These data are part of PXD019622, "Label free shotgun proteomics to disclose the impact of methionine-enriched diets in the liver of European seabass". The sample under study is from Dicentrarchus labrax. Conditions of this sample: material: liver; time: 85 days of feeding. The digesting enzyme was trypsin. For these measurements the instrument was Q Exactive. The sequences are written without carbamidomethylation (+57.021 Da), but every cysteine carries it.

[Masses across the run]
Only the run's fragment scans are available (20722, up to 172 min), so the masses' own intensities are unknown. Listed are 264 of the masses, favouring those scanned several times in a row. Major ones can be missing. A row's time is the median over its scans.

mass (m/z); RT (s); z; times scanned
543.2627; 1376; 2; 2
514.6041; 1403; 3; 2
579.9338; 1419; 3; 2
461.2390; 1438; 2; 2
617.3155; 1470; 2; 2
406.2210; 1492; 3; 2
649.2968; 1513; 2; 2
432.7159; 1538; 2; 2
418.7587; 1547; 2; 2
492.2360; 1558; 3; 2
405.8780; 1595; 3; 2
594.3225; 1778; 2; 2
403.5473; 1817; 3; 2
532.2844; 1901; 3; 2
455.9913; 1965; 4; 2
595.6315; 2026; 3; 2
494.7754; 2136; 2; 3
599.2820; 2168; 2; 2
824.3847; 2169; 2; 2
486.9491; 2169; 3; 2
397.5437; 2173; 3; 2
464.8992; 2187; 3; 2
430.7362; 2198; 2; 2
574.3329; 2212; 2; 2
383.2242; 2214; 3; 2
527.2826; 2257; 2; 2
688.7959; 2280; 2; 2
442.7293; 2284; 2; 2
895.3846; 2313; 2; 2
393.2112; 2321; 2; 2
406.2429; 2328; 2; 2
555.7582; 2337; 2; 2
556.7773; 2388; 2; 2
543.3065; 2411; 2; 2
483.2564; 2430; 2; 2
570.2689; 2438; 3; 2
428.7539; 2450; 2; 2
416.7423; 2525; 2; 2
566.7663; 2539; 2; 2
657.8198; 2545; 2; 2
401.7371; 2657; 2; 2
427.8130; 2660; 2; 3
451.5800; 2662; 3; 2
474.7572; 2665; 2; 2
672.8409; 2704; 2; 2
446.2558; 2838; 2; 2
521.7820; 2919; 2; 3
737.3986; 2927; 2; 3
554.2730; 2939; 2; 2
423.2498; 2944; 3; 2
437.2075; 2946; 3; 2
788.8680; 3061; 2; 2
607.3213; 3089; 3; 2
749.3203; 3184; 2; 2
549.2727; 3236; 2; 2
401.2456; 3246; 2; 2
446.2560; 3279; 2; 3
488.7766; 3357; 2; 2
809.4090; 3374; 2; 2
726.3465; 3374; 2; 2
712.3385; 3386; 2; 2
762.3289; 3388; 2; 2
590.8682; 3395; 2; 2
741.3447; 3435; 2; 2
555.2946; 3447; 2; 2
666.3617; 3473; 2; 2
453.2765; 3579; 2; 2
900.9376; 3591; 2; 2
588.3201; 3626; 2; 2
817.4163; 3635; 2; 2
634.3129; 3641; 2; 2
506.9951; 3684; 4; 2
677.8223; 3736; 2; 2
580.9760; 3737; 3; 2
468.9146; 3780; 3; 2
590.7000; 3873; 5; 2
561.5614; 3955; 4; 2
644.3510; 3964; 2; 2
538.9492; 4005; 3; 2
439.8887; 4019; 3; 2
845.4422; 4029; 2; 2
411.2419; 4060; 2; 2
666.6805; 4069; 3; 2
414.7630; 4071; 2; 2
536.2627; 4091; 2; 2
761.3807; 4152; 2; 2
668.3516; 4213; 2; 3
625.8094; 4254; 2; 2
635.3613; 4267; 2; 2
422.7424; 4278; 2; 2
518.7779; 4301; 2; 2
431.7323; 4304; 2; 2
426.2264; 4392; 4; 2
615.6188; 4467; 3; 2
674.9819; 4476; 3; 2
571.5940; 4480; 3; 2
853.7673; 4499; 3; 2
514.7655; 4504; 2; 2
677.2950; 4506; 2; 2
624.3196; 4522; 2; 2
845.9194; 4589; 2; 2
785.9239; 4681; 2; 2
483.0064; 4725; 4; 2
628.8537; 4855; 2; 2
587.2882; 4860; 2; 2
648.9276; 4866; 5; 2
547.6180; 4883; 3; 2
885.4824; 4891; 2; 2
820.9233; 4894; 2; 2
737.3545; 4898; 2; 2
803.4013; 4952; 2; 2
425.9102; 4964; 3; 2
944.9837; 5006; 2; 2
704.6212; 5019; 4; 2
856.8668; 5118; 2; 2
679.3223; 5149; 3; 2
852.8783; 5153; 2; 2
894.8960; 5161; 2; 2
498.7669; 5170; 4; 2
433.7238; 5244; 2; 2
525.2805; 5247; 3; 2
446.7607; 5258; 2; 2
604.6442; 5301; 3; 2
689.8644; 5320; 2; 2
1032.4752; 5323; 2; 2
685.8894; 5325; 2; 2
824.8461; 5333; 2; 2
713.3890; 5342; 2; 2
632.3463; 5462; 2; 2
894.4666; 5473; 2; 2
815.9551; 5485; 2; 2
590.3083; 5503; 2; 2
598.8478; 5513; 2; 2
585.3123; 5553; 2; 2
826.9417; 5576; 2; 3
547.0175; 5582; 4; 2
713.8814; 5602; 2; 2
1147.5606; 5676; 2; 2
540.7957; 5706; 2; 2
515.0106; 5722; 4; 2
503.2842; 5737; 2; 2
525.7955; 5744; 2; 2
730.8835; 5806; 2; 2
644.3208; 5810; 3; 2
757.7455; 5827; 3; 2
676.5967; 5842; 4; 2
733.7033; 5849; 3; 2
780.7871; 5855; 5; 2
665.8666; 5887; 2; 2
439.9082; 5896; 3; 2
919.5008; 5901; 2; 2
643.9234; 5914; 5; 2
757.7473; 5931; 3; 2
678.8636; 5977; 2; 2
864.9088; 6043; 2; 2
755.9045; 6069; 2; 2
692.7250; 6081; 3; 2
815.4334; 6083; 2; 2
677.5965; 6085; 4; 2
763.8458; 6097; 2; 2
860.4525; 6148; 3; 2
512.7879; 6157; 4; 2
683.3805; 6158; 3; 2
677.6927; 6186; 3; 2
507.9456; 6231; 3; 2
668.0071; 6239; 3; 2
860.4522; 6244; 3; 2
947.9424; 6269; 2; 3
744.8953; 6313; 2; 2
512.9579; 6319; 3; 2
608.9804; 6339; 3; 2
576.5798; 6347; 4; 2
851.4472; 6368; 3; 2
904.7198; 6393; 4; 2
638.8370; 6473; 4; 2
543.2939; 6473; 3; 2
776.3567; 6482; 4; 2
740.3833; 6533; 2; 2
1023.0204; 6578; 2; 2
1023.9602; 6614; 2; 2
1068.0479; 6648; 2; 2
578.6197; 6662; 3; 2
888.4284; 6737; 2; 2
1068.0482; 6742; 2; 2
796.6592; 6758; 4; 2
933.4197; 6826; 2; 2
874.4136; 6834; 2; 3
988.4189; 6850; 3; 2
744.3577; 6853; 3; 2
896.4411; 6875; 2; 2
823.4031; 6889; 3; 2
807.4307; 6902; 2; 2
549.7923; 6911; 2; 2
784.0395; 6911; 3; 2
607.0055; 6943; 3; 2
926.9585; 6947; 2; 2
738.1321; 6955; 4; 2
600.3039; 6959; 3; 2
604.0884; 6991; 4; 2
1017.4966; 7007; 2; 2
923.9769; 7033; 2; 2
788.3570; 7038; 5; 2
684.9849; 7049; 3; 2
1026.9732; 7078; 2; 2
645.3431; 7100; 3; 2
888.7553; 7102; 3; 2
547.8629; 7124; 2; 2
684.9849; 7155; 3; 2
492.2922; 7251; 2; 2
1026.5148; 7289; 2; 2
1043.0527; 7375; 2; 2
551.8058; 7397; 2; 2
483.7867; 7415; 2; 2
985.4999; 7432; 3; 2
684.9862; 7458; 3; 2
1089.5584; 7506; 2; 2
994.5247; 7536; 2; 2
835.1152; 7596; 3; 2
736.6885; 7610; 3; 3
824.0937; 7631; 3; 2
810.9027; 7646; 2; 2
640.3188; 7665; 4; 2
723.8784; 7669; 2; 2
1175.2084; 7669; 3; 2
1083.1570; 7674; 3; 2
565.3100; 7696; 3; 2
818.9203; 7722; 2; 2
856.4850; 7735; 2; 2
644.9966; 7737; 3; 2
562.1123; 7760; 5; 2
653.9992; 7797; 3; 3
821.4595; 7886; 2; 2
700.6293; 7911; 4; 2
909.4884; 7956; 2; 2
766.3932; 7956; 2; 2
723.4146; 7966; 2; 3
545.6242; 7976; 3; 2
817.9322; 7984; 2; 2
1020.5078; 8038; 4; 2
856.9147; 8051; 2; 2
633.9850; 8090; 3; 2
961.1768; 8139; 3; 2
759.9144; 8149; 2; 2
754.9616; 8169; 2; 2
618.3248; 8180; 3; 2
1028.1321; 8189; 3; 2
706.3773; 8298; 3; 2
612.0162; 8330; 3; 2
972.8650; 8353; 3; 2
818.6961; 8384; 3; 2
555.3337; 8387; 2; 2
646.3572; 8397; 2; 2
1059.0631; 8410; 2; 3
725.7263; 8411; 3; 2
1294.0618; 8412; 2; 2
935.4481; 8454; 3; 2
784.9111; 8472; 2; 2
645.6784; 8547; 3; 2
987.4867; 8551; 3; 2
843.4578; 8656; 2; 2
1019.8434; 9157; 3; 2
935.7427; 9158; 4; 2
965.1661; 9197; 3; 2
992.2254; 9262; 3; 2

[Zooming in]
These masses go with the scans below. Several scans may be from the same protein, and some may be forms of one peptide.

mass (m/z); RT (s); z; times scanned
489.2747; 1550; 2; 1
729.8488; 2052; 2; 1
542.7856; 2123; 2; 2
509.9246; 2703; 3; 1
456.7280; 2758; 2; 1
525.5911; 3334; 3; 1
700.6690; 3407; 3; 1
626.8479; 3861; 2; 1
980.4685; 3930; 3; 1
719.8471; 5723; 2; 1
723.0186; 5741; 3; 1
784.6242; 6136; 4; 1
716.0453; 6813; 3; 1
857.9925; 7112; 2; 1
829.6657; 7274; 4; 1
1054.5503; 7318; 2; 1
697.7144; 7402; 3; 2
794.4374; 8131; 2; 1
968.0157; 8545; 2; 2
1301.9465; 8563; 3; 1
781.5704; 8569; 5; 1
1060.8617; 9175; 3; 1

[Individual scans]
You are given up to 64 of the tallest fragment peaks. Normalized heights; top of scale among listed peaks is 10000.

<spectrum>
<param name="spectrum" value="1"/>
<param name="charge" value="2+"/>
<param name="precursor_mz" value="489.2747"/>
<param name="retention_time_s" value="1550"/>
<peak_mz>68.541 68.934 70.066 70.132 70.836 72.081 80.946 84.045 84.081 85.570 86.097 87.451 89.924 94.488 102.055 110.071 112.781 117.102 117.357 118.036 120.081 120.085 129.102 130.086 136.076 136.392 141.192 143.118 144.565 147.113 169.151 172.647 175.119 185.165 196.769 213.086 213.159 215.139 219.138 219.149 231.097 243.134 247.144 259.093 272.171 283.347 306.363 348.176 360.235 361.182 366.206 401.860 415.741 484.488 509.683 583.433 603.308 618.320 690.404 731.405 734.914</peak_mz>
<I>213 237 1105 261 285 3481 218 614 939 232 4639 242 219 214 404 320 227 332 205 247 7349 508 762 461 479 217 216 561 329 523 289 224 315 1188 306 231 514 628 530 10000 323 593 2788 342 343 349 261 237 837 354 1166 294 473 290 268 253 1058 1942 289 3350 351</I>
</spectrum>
Candidate: FVLEEGRK 98%
Source protein: Fructose-1,6-bisphosphatase 1 (fbp1b, A0A8C4GRA8)
Assignments:
72.081 → V immonium
84.045 → E-H2O immonium
84.081 → K-NH3 immonium
86.097 → L/I immonium
102.055 → E immonium
120.081 → F immonium
129.102 → y1-H2O
130.086 → y1-NH3
147.113 → y1
185.165 → int. VL-CO
213.159 → int. VL
215.139 → int. LE-CO
219.149 → a2
231.097 → int. EE-CO
243.134 → int. LE
247.144 → b2
259.093 → int. EE
366.206 → y6(2+)
415.741 → y7(2+)
618.320 → b5
731.405 → y6

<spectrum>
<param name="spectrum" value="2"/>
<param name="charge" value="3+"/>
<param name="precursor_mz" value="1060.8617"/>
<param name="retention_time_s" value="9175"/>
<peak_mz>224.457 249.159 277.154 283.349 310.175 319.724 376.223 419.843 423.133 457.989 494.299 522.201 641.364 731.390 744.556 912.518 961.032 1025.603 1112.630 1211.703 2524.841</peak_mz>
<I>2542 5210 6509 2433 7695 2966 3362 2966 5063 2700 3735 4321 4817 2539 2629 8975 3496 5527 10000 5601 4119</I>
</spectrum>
Candidate: YIVCFDPLDGSSNIDCLVSIGTIFAIYK 90%
Source protein: Fructose-1,6-bisphosphatase 1 (fbp1b, A0A8C4GRA8)
Assignments:
249.159 → a2
277.154 → b2
310.175 → y2
376.223 → b3
423.133 → int. CFD
494.299 → y4
522.201 → int. VCFD
641.364 → y5
912.518 → y8
1025.603 → y9
1112.630 → y10
1211.703 → y11

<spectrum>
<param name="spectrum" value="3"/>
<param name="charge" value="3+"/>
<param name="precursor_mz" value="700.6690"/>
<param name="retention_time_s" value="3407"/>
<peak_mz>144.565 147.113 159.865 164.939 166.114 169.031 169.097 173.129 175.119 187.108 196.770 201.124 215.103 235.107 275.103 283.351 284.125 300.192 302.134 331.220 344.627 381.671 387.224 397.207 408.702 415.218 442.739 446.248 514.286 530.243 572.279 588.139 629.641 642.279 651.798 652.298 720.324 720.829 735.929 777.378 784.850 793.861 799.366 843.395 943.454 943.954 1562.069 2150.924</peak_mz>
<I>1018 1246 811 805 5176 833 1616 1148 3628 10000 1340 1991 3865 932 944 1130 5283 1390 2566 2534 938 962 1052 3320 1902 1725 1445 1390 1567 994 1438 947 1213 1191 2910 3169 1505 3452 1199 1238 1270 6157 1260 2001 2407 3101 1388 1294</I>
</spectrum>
Candidate: no confident match

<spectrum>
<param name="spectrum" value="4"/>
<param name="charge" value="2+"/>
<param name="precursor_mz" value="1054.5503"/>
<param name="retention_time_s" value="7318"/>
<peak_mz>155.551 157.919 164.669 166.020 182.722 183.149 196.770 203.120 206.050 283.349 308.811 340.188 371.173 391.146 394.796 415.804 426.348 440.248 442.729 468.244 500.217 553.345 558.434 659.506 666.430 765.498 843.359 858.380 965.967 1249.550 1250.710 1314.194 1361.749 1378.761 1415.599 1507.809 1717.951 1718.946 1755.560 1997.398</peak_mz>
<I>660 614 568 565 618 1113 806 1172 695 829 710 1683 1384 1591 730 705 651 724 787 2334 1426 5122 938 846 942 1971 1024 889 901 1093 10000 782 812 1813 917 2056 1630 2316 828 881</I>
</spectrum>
Candidate: MVCPLEQPSSVDVLPALPR 90%
Source protein: Calpastatin (cast, A0A8C4INJ2)
Assignments:
203.120 → a2
340.188 → int. PLE
371.173 → int. CPL
391.146 → b3
468.244 → int. PLEQ
500.217 → int. CPLE
553.345 → y5
666.430 → y6
765.498 → y7
858.380 → b7
1250.710 → y12
1361.749 → y13-NH3
1378.761 → y13
1507.809 → y14
1717.951 → y16
1718.946 → y16 M+1

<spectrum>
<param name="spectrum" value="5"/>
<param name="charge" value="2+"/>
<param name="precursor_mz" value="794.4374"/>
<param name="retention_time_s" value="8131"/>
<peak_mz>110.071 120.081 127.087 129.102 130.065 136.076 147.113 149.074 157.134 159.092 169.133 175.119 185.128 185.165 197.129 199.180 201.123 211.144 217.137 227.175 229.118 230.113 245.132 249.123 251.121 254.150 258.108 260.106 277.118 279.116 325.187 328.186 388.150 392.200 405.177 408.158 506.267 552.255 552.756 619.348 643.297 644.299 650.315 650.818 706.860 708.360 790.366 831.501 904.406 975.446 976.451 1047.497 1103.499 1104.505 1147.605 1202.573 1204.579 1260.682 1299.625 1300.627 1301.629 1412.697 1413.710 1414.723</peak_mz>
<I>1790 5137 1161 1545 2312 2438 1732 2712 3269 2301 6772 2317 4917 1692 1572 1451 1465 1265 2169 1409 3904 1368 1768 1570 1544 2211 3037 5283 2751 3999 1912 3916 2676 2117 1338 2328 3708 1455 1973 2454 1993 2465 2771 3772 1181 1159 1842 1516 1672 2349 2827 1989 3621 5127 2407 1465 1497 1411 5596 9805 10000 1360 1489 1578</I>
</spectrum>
Candidate: LDVLSNDLVIN(deam)MIK 80%
Source protein: Fructose-1,6-bisphosphatase 1 (fbp1b, A0A8C4GRA8), if the peptide is right
Assignments:
129.102 → y1-H2O
147.113 → y1
201.123 → a2
229.118 → b2
328.186 → b3
506.267 → y4
619.348 → y5
831.501 → y7
1147.605 → y10
1260.682 → y11

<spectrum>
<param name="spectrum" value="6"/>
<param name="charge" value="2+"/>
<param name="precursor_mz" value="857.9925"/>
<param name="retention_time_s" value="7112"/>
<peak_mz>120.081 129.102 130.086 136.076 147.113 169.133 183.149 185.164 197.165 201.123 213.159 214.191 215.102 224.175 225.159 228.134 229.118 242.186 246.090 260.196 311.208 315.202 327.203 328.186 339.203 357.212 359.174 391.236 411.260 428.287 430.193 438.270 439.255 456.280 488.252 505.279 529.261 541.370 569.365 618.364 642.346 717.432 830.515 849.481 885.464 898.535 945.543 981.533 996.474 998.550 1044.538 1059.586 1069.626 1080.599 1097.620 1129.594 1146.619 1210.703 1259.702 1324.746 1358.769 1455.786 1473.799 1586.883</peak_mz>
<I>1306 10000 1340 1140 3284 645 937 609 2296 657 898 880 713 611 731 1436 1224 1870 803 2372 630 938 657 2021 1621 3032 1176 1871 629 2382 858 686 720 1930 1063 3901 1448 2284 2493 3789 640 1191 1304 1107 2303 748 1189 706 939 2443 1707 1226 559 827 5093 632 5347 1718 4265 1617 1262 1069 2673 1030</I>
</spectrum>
Candidate: KLDVLSNDLVINMIK 99%
Source protein: Fructose-1,6-bisphosphatase 1 (fbp1b, A0A8C4GRA8)
Assignments:
129.102 → y1-H2O
130.086 → y1-NH3
147.113 → y1
185.164 → int. VL-CO
201.123 → int. LS
213.159 → int. VL
214.191 → a2
215.102 → int. DV
224.175 → b2-H2O
225.159 → b2-NH3
228.134 → int. IN
229.118 → int. LD
242.186 → b2
246.090 → int. NM
260.196 → y2
327.203 → int. VIN
328.186 → int. LDV
339.203 → b3-H2O
357.212 → b3
359.174 → int. INM
391.236 → y3
428.287 → a4
430.193 → int. LSND
438.270 → b4-H2O
439.255 → b4-NH3
456.280 → b4
488.252 → y4-NH3
505.279 → y4
541.370 → a5
569.365 → b5
618.364 → y5
717.432 → y6
830.515 → y7
849.481 → parent-NH3(2+)
885.464 → b8
945.543 → y8
981.533 → b9-NH3
998.550 → b9
1059.586 → y9
1069.626 → a10
1080.599 → b10-NH3
1097.620 → b10
1129.594 → y10-NH3
1146.619 → y10
1210.703 → b11
1259.702 → y11
1324.746 → b12
1358.769 → y12
1455.786 → b13
1473.799 → y13
1586.883 → y14

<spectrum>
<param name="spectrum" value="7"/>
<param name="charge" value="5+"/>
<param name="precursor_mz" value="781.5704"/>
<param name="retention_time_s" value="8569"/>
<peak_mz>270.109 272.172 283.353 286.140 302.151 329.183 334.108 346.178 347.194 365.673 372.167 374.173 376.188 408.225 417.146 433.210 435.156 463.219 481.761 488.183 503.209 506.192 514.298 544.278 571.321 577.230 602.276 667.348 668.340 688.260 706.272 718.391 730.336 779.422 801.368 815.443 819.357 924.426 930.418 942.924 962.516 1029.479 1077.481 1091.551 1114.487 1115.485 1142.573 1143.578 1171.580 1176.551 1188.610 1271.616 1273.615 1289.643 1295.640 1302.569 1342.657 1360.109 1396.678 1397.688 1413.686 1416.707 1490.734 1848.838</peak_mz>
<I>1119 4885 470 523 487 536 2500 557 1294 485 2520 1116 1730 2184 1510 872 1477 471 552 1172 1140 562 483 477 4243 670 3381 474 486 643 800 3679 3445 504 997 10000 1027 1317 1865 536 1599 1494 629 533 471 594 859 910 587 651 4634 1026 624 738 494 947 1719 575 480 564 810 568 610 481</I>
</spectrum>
Candidate: AHYMVQPLAFHTPDCNCQGFIDLPEFPFGLEPR 99%
Source protein: Hcy-binding domain-containing protein (A0A8C4IDY6)
Assignments:
272.172 → y2
302.151 → int. PFG
365.673 → b6(2+)
372.167 → b3
374.173 → int. PEF
376.188 → int. FID
408.225 → y7(2+)
433.210 → int. GFID
481.761 → y8(2+)
503.209 → b4
514.298 → y4
544.278 → int. PFGLE
571.321 → y5
602.276 → b5
718.391 → y6
730.336 → b6
815.443 → y7
962.516 → y8
1091.551 → y9
1114.487 → b19(2+)
1171.580 → y10-NH3
1188.610 → y10
1295.640 → b11
1396.678 → b12
1397.688 → b12 M+1
1416.707 → y12

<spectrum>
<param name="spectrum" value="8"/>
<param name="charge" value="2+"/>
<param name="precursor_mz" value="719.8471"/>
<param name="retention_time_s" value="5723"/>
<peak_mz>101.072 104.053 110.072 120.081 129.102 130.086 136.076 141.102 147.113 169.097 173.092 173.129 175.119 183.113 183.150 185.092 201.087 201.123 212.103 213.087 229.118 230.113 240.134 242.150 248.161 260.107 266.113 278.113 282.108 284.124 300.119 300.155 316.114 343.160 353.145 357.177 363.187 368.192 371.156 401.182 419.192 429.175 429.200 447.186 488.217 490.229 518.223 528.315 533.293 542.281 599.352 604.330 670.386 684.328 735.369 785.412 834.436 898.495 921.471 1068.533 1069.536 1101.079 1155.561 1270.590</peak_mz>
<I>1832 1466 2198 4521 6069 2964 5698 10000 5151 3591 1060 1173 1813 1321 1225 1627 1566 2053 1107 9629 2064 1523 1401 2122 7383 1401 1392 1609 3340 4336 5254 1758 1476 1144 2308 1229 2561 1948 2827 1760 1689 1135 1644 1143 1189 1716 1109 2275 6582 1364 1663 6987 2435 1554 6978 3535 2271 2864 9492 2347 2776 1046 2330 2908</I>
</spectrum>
Candidate: APDSFSVMAGLDTK 99%
Source protein: Calpastatin (cast, A0A8C4INJ2)
Assignments:
104.053 → M immonium
120.081 → F immonium
129.102 → y1-H2O
130.086 → y1-NH3
141.102 → a2
147.113 → y1
169.097 → b2
185.092 → int. PD-CO
201.123 → int. LD-CO
213.087 → int. PD
229.118 → int. LD
242.150 → int. AGL
248.161 → y2
260.107 → int. MAG
266.113 → b3-H2O
282.108 → int. PDS-H2O
284.124 → b3
300.119 → int. PDS
343.160 → a4
353.145 → b4-H2O
357.177 → int. AGLD
363.187 → y3
368.192 → y7(2+)
371.156 → b4
447.186 → int. PDSF
490.229 → a5
518.223 → b5
533.293 → y5
604.330 → y6
684.328 → y13(2+)
735.369 → y7
834.436 → y8
921.471 → y9
1068.533 → y10
1069.536 → y10 M+1
1155.561 → y11
1270.590 → y12

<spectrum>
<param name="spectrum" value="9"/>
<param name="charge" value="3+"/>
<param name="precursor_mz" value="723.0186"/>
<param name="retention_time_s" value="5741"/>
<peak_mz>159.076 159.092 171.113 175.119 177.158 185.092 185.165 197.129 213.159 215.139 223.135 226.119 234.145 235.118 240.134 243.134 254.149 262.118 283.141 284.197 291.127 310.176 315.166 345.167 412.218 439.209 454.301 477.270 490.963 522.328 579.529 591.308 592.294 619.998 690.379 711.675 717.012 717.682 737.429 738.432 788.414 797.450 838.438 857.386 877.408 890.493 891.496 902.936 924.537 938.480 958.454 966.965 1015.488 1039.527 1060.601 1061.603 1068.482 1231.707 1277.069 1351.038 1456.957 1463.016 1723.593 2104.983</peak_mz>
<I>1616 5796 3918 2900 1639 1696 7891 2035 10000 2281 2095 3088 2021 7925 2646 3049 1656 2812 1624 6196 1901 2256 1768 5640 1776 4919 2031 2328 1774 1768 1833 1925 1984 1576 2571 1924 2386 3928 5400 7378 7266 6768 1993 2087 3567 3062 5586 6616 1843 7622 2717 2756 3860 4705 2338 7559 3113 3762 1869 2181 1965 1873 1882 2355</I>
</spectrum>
Candidate: HPQGTLELELGDWMDNRR 90%
Source protein: Transmembrane protein 62 (A0A8P4GDY0)
Assignments:
159.092 → W immonium
175.119 → y1
223.135 → y3(2+)
235.118 → b2
283.141 → int. PQG
345.167 → b3-H2O
439.209 → y6(2+)
717.012 → parent-H2O(3+)
877.408 → y6
902.936 → y15(2+)
958.454 → y16-NH3(2+)
966.965 → y16(2+)
1015.488 → y17(2+)

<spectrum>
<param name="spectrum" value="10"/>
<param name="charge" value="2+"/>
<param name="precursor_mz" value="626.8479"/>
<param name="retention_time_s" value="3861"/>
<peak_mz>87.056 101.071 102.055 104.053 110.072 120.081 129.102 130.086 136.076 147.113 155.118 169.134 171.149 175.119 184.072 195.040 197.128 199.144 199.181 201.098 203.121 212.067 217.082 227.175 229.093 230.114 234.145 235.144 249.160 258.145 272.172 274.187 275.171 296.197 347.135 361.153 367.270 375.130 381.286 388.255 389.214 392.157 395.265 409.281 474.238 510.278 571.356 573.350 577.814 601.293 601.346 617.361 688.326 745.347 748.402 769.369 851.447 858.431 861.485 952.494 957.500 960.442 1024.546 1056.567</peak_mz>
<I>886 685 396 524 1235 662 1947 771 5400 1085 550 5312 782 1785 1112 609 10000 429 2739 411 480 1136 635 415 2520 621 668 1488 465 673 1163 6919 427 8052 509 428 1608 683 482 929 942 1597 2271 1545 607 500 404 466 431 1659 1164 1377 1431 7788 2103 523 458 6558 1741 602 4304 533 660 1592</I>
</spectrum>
Candidate: VPVVLGSPDDVR 99%
Source protein: Fructose-1,6-bisphosphatase 1 (fbp1b, A0A8C4GRA8)
Assignments:
169.134 → a2
171.149 → int. VV-CO
175.119 → y1
197.128 → b2
199.144 → int. VV
258.145 → int. LGS
274.187 → y2
296.197 → b3
367.270 → a4
389.214 → y3
395.265 → b4
409.281 → int. PVVL
601.293 → y5
688.326 → y6
745.347 → y7
858.431 → y8
957.500 → y9
1056.567 → y10

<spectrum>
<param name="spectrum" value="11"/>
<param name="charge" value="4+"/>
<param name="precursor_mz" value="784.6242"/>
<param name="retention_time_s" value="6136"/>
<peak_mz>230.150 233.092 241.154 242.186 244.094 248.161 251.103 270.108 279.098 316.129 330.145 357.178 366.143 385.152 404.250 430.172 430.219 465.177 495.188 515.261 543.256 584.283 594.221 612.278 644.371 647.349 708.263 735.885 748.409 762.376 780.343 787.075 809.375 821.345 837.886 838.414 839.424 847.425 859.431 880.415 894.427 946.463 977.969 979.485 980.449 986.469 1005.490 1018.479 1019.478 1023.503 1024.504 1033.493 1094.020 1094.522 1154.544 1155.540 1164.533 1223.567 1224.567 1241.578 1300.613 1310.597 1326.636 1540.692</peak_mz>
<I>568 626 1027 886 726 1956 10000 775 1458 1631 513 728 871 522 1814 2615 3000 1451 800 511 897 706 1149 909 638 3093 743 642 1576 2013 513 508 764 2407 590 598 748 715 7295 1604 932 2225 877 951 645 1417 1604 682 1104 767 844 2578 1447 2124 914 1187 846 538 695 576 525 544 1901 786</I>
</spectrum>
Candidate: DYWENLKPASGRPLCPSMSSPDGWGVTK 99%
Source protein: a variant or close relative of Hcy-binding domain-containing protein (A0A8C4IDY6)
Assignments:
230.150 → y2-H2O
242.186 → int. LK
244.094 → int. EN
248.161 → y2
251.103 → a2
270.108 → int. PDG
279.098 → b2
316.129 → int. WE
357.178 → int. ENL
404.250 → y4
430.172 → int. WEN
430.219 → y8(2+)
465.177 → b3
543.256 → int. WENL
594.221 → b4
612.278 → int. PDGWGV
647.349 → y6
708.263 → b5
762.376 → y7
821.345 → b6
859.431 → y8
894.427 → b15(2+)
946.463 → y9
986.469 → b17(2+)
1033.493 → y10
1094.020 → y21(2+)
1094.522 → y21(2+) M+1
1164.533 → y11

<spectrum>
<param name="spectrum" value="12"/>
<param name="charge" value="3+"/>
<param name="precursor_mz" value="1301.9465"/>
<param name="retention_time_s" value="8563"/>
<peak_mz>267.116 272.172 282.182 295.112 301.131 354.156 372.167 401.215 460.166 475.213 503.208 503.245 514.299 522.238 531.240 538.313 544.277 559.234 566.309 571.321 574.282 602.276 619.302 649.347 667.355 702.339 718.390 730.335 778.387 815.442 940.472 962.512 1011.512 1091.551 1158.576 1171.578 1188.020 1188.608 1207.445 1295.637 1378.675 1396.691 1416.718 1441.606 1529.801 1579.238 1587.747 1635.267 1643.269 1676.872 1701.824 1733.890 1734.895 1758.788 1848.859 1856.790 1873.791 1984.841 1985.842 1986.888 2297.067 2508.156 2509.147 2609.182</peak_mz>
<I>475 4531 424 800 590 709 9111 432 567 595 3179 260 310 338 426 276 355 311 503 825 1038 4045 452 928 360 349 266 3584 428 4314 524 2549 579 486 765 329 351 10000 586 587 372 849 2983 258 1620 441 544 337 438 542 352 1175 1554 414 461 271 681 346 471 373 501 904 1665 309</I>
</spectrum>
The same neutral mass as scan 7, at another charge and at about the same time. The peaks in common include scan 7's y4, y5, y6, y7, y8, y9, y10 and y12.
Candidate: AHYMVQPLAFHTPDCNCQGFIDLPEFPFGLEPR 99%
Source protein: Hcy-binding domain-containing protein (A0A8C4IDY6)
Assignments:
267.116 → int. YM-CO
272.172 → y2
282.182 → int. PLA
295.112 → int. YM
301.131 → int. HY
354.156 → b3-H2O
372.167 → b3
401.215 → y3
475.213 → a4
503.208 → b4
514.299 → y4
522.238 → int. YMVQ
531.240 → int. HYMV
544.277 → int. PFGLE
566.309 → int. PLAFH
571.321 → y5
574.282 → a5
602.276 → b5
667.355 → int. PLAFHT
702.339 → a6
718.390 → y6
730.335 → b6
815.442 → y7
940.472 → b8
962.512 → y8
1011.512 → b9
1091.551 → y9
1158.576 → b10
1171.578 → y10-NH3
1188.020 → b20(2+)
1188.608 → y10
1295.637 → b11
1378.675 → b12-H2O
1396.691 → b12
1416.718 → y12
1529.801 → y13
1579.238 → y27-NH3(2+)
1587.747 → y27(2+)
1643.269 → y28-NH3(2+)
1676.872 → y14
1733.890 → y15
1734.895 → y15 M+1
2508.156 → y21
2509.147 → y21 M+1
2609.182 → y22

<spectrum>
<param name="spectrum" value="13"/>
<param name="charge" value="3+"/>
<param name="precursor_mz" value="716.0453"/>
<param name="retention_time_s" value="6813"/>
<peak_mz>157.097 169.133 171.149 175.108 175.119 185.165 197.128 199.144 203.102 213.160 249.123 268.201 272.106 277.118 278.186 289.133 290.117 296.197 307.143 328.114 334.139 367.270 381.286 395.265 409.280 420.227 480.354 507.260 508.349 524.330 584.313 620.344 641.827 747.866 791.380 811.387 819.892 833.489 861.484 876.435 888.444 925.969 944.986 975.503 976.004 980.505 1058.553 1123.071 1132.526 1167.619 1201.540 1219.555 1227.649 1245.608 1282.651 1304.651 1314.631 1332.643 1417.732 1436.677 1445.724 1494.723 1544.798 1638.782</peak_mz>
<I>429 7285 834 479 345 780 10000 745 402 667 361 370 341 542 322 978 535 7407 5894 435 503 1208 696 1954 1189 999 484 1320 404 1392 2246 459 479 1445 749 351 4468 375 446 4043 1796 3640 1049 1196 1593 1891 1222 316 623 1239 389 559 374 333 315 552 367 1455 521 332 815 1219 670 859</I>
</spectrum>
Compared with scan 10, this peptide measures about 893.43 Da heavier. The peaks in common include that scan's b2, b3 and b4. Shifted by that mass: scan 10's y2 to 1167.619 (y9 here), y3 to 1282.651 (y10 here), y5 to 1494.723 (y12 here), y7 to 1638.782 (y14 here).
Candidate: VPVVLGSPDDVREYLSICK 99%
Source protein: Fructose-1,6-bisphosphatase 1 (fbp1b, A0A8C4GRA8)
Assignments:
169.133 → a2
171.149 → int. VV-CO
185.165 → int. VL-CO
197.128 → b2
199.144 → int. VV
213.160 → int. VL
268.201 → a3
278.186 → b3-H2O
289.133 → y2-H2O
290.117 → y2-NH3
296.197 → b3
307.143 → y2
328.114 → int. PDD
367.270 → a4
395.265 → b4
409.280 → int. PVVL
420.227 → y3
480.354 → a5
507.260 → y4
508.349 → b5
584.313 → y9(2+)
620.344 → y5
641.827 → y10(2+)
747.866 → y12(2+)
791.380 → y13(2+)
811.387 → y14-NH3(2+)
819.892 → y14(2+)
876.435 → y15(2+)
925.969 → y16(2+)
975.503 → y17(2+)
976.004 → y17(2+) M+1
1167.619 → y9
1282.651 → y10
1494.723 → y12
1638.782 → y14

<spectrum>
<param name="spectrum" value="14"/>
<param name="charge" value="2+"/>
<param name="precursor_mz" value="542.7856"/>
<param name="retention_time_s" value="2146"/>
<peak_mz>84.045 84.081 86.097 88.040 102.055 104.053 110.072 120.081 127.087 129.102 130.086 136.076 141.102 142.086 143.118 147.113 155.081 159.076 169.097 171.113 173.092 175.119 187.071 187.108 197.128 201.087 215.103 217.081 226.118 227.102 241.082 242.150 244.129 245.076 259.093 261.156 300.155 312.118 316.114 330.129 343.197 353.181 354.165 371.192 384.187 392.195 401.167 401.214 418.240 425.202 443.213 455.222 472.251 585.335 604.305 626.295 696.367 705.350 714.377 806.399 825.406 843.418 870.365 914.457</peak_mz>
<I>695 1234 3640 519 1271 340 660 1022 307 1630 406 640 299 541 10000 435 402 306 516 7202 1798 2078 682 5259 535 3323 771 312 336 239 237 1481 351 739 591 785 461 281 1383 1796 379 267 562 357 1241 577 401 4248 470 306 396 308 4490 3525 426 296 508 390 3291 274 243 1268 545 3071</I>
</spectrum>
Candidate: AVAEELAPER 99%
Source protein: Hcy-binding domain-containing protein (A0A8C4IDY6)
Assignments:
84.045 → E-H2O immonium
86.097 → L/I immonium
102.055 → E immonium
141.102 → int. AP-CO
143.118 → a2
169.097 → int. AP
171.113 → b2
173.092 → int. AE-CO
175.119 → y1
201.087 → int. AE
227.102 → int. PE
241.082 → int. EE-H2O
242.150 → b3
259.093 → int. EE
312.118 → int. AEE-H2O
330.129 → int. AEE
343.197 → a4
353.181 → b4-H2O
371.192 → b4
384.187 → y3-NH3
401.214 → y3
443.213 → int. AEEL
455.222 → y4-NH3
472.251 → y4
585.335 → y5
696.367 → y6-H2O
714.377 → y6
825.406 → y7-H2O
843.418 → y7
914.457 → y8
Likely also present: LGEEFDETTADDRK [z=3] - y1 147.113, b3 300.155, y3 418.240, y5 604.305, y6 705.350, y7 806.399

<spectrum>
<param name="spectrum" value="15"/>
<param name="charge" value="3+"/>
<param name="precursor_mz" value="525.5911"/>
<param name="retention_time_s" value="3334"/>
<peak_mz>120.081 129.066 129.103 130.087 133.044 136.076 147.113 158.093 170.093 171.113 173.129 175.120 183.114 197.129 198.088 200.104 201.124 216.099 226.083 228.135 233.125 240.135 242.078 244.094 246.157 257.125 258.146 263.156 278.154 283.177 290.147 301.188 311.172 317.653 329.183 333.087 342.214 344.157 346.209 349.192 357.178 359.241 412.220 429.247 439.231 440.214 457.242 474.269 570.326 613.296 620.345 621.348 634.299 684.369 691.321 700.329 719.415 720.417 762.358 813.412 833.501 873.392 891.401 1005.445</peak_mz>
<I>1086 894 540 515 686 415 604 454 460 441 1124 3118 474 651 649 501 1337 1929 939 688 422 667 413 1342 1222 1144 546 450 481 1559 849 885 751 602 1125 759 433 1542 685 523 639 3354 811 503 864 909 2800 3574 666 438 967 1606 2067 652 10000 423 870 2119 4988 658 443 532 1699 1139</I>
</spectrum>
Candidate: LSGAQINEAGCDLAR 99%
Source protein: Hcy-binding domain-containing protein (A0A8C4IDY6)
Assignments:
129.066 → int. GA
133.044 → C(cam) immonium
158.093 → y1-NH3
173.129 → a2
175.120 → y1
183.114 → b2-H2O
198.088 → int. SGA-H2O
200.104 → int. AQ
201.124 → b2
216.099 → int. SGA
226.083 → int. NE-H2O
228.135 → int. IN
240.135 → b3-H2O
244.094 → int. NE
246.157 → y2
257.125 → int. GAQ
258.146 → b3
301.188 → a4
311.172 → b4-H2O
317.653 → y5(2+)
329.183 → b4
333.087 → int. GCD
342.214 → y3-NH3
344.157 → int. SGAQ
357.178 → int. INE
359.241 → y3
429.247 → a5
439.231 → b5-H2O
440.214 → b5-NH3
457.242 → b5
474.269 → y4
570.326 → b6
634.299 → y5
684.369 → b7
691.321 → y6
762.358 → y7
813.412 → b8
873.392 → y8-H2O
891.401 → y8
1005.445 → y9

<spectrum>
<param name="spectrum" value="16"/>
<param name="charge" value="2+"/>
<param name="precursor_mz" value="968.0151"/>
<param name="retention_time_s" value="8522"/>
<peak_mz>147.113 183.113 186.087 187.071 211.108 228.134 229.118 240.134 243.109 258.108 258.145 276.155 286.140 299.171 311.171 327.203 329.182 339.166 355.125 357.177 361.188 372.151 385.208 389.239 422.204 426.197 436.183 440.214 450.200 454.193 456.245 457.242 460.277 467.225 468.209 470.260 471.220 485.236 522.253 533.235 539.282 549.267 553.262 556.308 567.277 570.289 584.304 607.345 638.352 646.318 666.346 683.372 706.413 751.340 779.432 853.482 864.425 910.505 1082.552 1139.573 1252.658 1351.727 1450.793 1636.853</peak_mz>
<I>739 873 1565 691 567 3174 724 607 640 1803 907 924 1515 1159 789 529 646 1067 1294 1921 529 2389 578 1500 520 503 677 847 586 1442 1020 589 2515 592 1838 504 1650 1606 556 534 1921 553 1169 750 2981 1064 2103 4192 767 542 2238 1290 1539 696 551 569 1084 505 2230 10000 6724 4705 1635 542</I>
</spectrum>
Candidate: LNAGEVVIGDGGFVFALEK 95%
Source protein: Hcy-binding domain-containing protein (A0A8C4IDY6)
Assignments:
147.113 → y1
186.087 → int. NA
187.071 → int. GE
211.108 → b2-NH3
228.134 → b2
229.118 → int. EV
243.109 → int. NAG
258.108 → int. AGE
258.145 → y2-H2O
276.155 → y2
286.140 → int. GEV
299.171 → b3
339.166 → b4-NH3
357.177 → int. AGEV
361.188 → int. GGFV
372.151 → int. NAGE
385.208 → int. GEVV
389.239 → y3
457.242 → a5
460.277 → y4
467.225 → b5-H2O
468.209 → b5-NH3
485.236 → b5
556.308 → a6
567.277 → b6-NH3
570.289 → y11(2+)
584.304 → b6
607.345 → y5
666.346 → b7-NH3
683.372 → b7
706.413 → y6
779.432 → b8-NH3
853.482 → b9
910.505 → y8
1082.552 → b12
1139.573 → y11
1252.658 → y12
1351.727 → y13
1450.793 → y14
1636.853 → y16

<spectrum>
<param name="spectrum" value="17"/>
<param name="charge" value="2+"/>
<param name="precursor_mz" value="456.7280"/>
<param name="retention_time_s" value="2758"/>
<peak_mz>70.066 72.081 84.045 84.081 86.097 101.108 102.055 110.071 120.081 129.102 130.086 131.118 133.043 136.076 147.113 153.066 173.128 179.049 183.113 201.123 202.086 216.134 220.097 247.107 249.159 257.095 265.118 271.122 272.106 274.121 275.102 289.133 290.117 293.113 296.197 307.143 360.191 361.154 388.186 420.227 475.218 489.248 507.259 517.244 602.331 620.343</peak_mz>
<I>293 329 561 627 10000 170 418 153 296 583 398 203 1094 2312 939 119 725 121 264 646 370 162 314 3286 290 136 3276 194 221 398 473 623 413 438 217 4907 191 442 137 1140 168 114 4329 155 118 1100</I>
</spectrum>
Against scan 13, the neutral mass is about 1233.67 Da lighter. Shared peaks include that scan's y2, y3, y4 and y5.
Candidate: EYLSICK 99%
Source protein: Fructose-1,6-bisphosphatase 1 (fbp1b, A0A8C4GRA8)
Assignments:
84.045 → E-H2O immonium
84.081 → K-NH3 immonium
86.097 → L/I immonium
101.108 → K immonium
102.055 → a1
129.102 → y1-H2O
130.086 → y1-NH3
133.043 → C(cam) immonium
136.076 → Y immonium
147.113 → y1
173.128 → int. LS-CO
183.113 → int. LS-H2O
201.123 → int. LS
265.118 → a2
274.121 → int. IC
275.102 → b2-H2O
289.133 → y2-H2O
290.117 → y2-NH3
293.113 → b2
307.143 → y2
361.154 → int. SIC
388.186 → b3-H2O
420.227 → y3
475.218 → b4-H2O
489.248 → y4-H2O
507.259 → y4
602.331 → y5-H2O
620.343 → y5

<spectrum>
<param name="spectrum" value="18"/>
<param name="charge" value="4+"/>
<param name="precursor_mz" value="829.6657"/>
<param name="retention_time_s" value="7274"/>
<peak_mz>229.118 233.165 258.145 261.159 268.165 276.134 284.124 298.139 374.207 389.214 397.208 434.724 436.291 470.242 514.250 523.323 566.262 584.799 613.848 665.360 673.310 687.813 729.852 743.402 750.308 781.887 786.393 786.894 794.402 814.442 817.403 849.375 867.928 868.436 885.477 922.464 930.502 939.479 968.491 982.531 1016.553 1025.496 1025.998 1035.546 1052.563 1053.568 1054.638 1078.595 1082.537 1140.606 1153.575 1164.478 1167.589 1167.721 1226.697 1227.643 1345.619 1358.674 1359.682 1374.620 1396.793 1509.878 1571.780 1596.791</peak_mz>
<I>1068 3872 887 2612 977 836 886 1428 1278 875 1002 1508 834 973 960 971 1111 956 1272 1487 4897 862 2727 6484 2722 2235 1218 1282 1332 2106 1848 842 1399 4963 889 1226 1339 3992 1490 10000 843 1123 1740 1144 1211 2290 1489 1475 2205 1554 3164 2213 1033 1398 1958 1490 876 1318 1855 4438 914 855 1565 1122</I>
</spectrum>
Candidate: DVPKPLSTDEALDSLTAGFMSSAPAAPNKQEK 90%
Source protein: Calpastatin (cast, A0A8C4INJ2)
Assignments:
258.145 → y2-H2O
276.134 → int. AGF
436.291 → int. PKPL
514.250 → int. PLSTD
523.323 → int. PKPLS
743.402 → y6
781.887 → y15(2+)
814.442 → y7
817.403 → y16(2+)
867.928 → y17(2+)
885.477 → y8
982.531 → y9
1025.496 → y20(2+)
1025.998 → y20(2+) M+1
1053.568 → y10
1082.537 → b10
1140.606 → y11
1153.575 → b11
1227.643 → y12
1358.674 → y13
1359.682 → y13 M+1

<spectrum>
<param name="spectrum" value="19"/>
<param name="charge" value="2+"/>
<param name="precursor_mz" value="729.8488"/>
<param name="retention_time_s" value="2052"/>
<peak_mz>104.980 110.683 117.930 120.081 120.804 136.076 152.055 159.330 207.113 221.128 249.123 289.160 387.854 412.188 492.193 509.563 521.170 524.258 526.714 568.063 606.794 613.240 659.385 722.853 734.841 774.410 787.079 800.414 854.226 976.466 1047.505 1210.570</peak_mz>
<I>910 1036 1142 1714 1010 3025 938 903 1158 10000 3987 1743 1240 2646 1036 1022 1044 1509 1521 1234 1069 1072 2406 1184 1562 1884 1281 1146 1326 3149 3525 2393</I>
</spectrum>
Candidate: TFYASDDKLENR 99%
Source protein: Hcy-binding domain-containing protein (A0A8C4IDY6)
Assignments:
120.081 → F immonium
136.076 → Y immonium
221.128 → a2
249.123 → b2
289.160 → y2
412.188 → b3
524.258 → y9(2+)
659.385 → y5
774.410 → y6
976.466 → y8
1047.505 → y9
1210.570 → y10

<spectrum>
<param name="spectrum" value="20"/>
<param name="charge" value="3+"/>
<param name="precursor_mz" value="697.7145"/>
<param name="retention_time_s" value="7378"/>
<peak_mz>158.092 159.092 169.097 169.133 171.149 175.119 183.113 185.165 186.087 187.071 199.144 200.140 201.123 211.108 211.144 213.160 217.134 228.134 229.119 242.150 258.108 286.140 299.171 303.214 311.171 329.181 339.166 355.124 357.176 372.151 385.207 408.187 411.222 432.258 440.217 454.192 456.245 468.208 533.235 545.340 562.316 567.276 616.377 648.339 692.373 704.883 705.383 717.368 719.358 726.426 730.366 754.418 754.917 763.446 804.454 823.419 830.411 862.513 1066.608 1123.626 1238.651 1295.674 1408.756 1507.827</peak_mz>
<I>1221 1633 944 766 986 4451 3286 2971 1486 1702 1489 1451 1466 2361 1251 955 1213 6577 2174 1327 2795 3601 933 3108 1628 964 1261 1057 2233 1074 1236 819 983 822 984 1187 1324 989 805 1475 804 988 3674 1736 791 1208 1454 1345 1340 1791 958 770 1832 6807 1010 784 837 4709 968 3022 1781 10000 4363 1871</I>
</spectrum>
Relative to scan 16, this peptide measures about 156.11 Da heavier. The peaks in common include that scan's b2 and b3. Shifted by that mass: that scan's y1 to 303.214 (y2 here), y2 to 432.258 (y3 here), y3 to 545.340 (y4 here), y4 to 616.377 (y5 here), y5 to 763.446 (y6 here).
Candidate: LNAGEVVIGDGGFVFALEKR 99%
Source protein: Hcy-binding domain-containing protein (A0A8C4IDY6)
Assignments:
158.092 → y1-NH3
171.149 → int. VV-CO
175.119 → y1
185.165 → int. VI-CO
186.087 → int. NA
187.071 → int. GE
199.144 → int. VV
200.140 → a2
201.123 → int. EV-CO
211.108 → b2-NH3
213.160 → int. VI
228.134 → b2
229.119 → int. EV
258.108 → int. AGE
286.140 → int. GEV
299.171 → b3
303.214 → y2
339.166 → b4-NH3
357.176 → int. AGEV
372.151 → int. NAGE
385.207 → int. GEVV
432.258 → y3
468.208 → b5-NH3
545.340 → y4
562.316 → y10(2+)
567.276 → b6-NH3
616.377 → y5
648.339 → y12(2+)
704.883 → y13(2+)
705.383 → y13(2+) M+1
754.418 → y14(2+)
763.446 → y6
862.513 → y7
1066.608 → y9
1123.626 → y10
1238.651 → y11
1295.674 → y12
1408.756 → y13
1507.827 → y14

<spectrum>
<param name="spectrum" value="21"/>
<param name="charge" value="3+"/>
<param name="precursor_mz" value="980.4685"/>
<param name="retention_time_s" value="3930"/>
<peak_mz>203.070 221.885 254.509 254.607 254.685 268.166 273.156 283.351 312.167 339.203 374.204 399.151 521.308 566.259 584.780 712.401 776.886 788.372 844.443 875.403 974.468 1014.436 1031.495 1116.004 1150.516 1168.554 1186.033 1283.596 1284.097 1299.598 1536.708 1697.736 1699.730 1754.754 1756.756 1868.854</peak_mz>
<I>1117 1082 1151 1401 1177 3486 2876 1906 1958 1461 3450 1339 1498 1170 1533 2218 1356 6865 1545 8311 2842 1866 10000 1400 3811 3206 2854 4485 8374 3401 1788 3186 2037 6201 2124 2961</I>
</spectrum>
Candidate: TSGKPVAASLCIGPEGDMHGVSPGECAVR 90%
Source protein: Hcy-binding domain-containing protein (A0A8C4IDY6)
Assignments:
268.166 → int. PVA
273.156 → int. SGK
339.203 → int. PVAA
374.204 → b4
399.151 → int. PEGD
584.780 → y11(2+)
712.401 → b8
788.372 → y7
875.403 → y8
974.468 → y9
1014.436 → y19(2+)
1031.495 → y10
1168.554 → y11
1283.596 → y25(2+)
1284.097 → y25(2+) M+1
1299.598 → y12
1697.736 → y16
1754.754 → y17

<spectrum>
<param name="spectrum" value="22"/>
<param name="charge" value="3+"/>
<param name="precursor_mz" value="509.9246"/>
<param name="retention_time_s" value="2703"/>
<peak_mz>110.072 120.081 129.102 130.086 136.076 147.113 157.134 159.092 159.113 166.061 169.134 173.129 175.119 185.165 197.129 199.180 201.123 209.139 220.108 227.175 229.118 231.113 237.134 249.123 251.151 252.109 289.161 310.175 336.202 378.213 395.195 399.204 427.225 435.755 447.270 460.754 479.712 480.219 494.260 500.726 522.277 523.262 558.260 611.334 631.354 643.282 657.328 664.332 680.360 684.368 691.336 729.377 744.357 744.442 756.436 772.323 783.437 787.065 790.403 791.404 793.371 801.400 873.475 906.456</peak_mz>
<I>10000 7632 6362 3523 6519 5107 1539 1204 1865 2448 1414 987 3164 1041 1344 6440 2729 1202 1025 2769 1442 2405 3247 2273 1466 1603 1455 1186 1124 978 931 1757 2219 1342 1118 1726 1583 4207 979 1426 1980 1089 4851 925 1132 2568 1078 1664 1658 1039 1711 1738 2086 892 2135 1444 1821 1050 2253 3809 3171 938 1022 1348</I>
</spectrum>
Candidate: HNIDYEPVHLYK 99%
Source protein: 5'-nucleotidase domain-containing protein 3 (nt5dc3, A0A8C4HSM9)
Assignments:
110.072 → H immonium
129.102 → y1-H2O
130.086 → y1-NH3
136.076 → Y immonium
147.113 → y1
252.109 → b2
310.175 → y2
447.270 → int. PVHL
480.219 → b4
643.282 → b5
756.436 → y6
772.323 → b6
Likely also present: EFSVYM(ox)TK [z=2] - y3 395.195, y4 558.260, y5 657.328, y6 744.357

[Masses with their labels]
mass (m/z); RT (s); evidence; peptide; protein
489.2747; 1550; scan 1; FVLEEGRK; fbp1b
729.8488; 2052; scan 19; TFYASDDKLENR; Hcy-binding domain-containing protein (A0A8C4IDY6)
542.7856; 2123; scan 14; AVAEELAPER; Hcy-binding domain-containing protein (A0A8C4IDY6)
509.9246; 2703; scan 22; HNIDYEPVHLYK; nt5dc3
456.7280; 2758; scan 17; EYLSICK; fbp1b
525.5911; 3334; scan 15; LSGAQINEAGCDLAR; Hcy-binding domain-containing protein (A0A8C4IDY6)
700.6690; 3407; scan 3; unknown; -
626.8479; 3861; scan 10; VPVVLGSPDDVR; fbp1b
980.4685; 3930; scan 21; TSGKPVAASLCIGPEGDMHGVSPGECAVR; Hcy-binding domain-containing protein (A0A8C4IDY6)
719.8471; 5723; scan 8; APDSFSVMAGLDTK; cast
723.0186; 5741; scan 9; HPQGTLELELGDWMDNRR; Transmembrane protein 62 (A0A8P4GDY0)
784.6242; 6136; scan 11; DYWENLKPASGRPLCPSMSSPDGWGVTK; a variant or close relative of Hcy-binding domain-containing protein (A0A8C4IDY6)
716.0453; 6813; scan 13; VPVVLGSPDDVREYLSICK; fbp1b
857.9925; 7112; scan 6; KLDVLSNDLVINMIK; fbp1b
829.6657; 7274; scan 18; DVPKPLSTDEALDSLTAGFMSSAPAAPNKQEK; cast
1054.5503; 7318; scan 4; MVCPLEQPSSVDVLPALPR; cast
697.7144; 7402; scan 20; LNAGEVVIGDGGFVFALEKR; Hcy-binding domain-containing protein (A0A8C4IDY6)
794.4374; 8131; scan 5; LDVLSNDLVIN(deam)MIK (uncertain); fbp1b, if the peptide is right
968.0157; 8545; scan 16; LNAGEVVIGDGGFVFALEK; Hcy-binding domain-containing protein (A0A8C4IDY6)
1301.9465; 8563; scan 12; AHYMVQPLAFHTPDCNCQGFIDLPEFPFGLEPR; Hcy-binding domain-containing protein (A0A8C4IDY6)
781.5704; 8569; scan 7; AHYMVQPLAFHTPDCNCQGFIDLPEFPFGLEPR; Hcy-binding domain-containing protein (A0A8C4IDY6)
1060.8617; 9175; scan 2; YIVCFDPLDGSSNIDCLVSIGTIFAIYK; fbp1b

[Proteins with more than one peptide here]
- Scans 1, 2, 6, 10, 13 and 17: 6 peptides of Fructose-1,6-bisphosphatase 1 (fbp1b, A0A8C4GRA8). These scans cover residues 17-24, 73-87, 114-141 and 315-333 of its 337 residues. Scan 5 may belong here too.
- Scans 4, 8 and 18: 3 peptides of Calpastatin (cast, A0A8C4INJ2). These scans cover residues 419-450, 528-541 and 869-887 of its 1242 residues.
- Scans 7, 11, 12, 14, 15, 16, 19, 20 and 21: 8 peptides of Hcy-binding domain-containing protein (A0A8C4IDY6) or of its close relatives.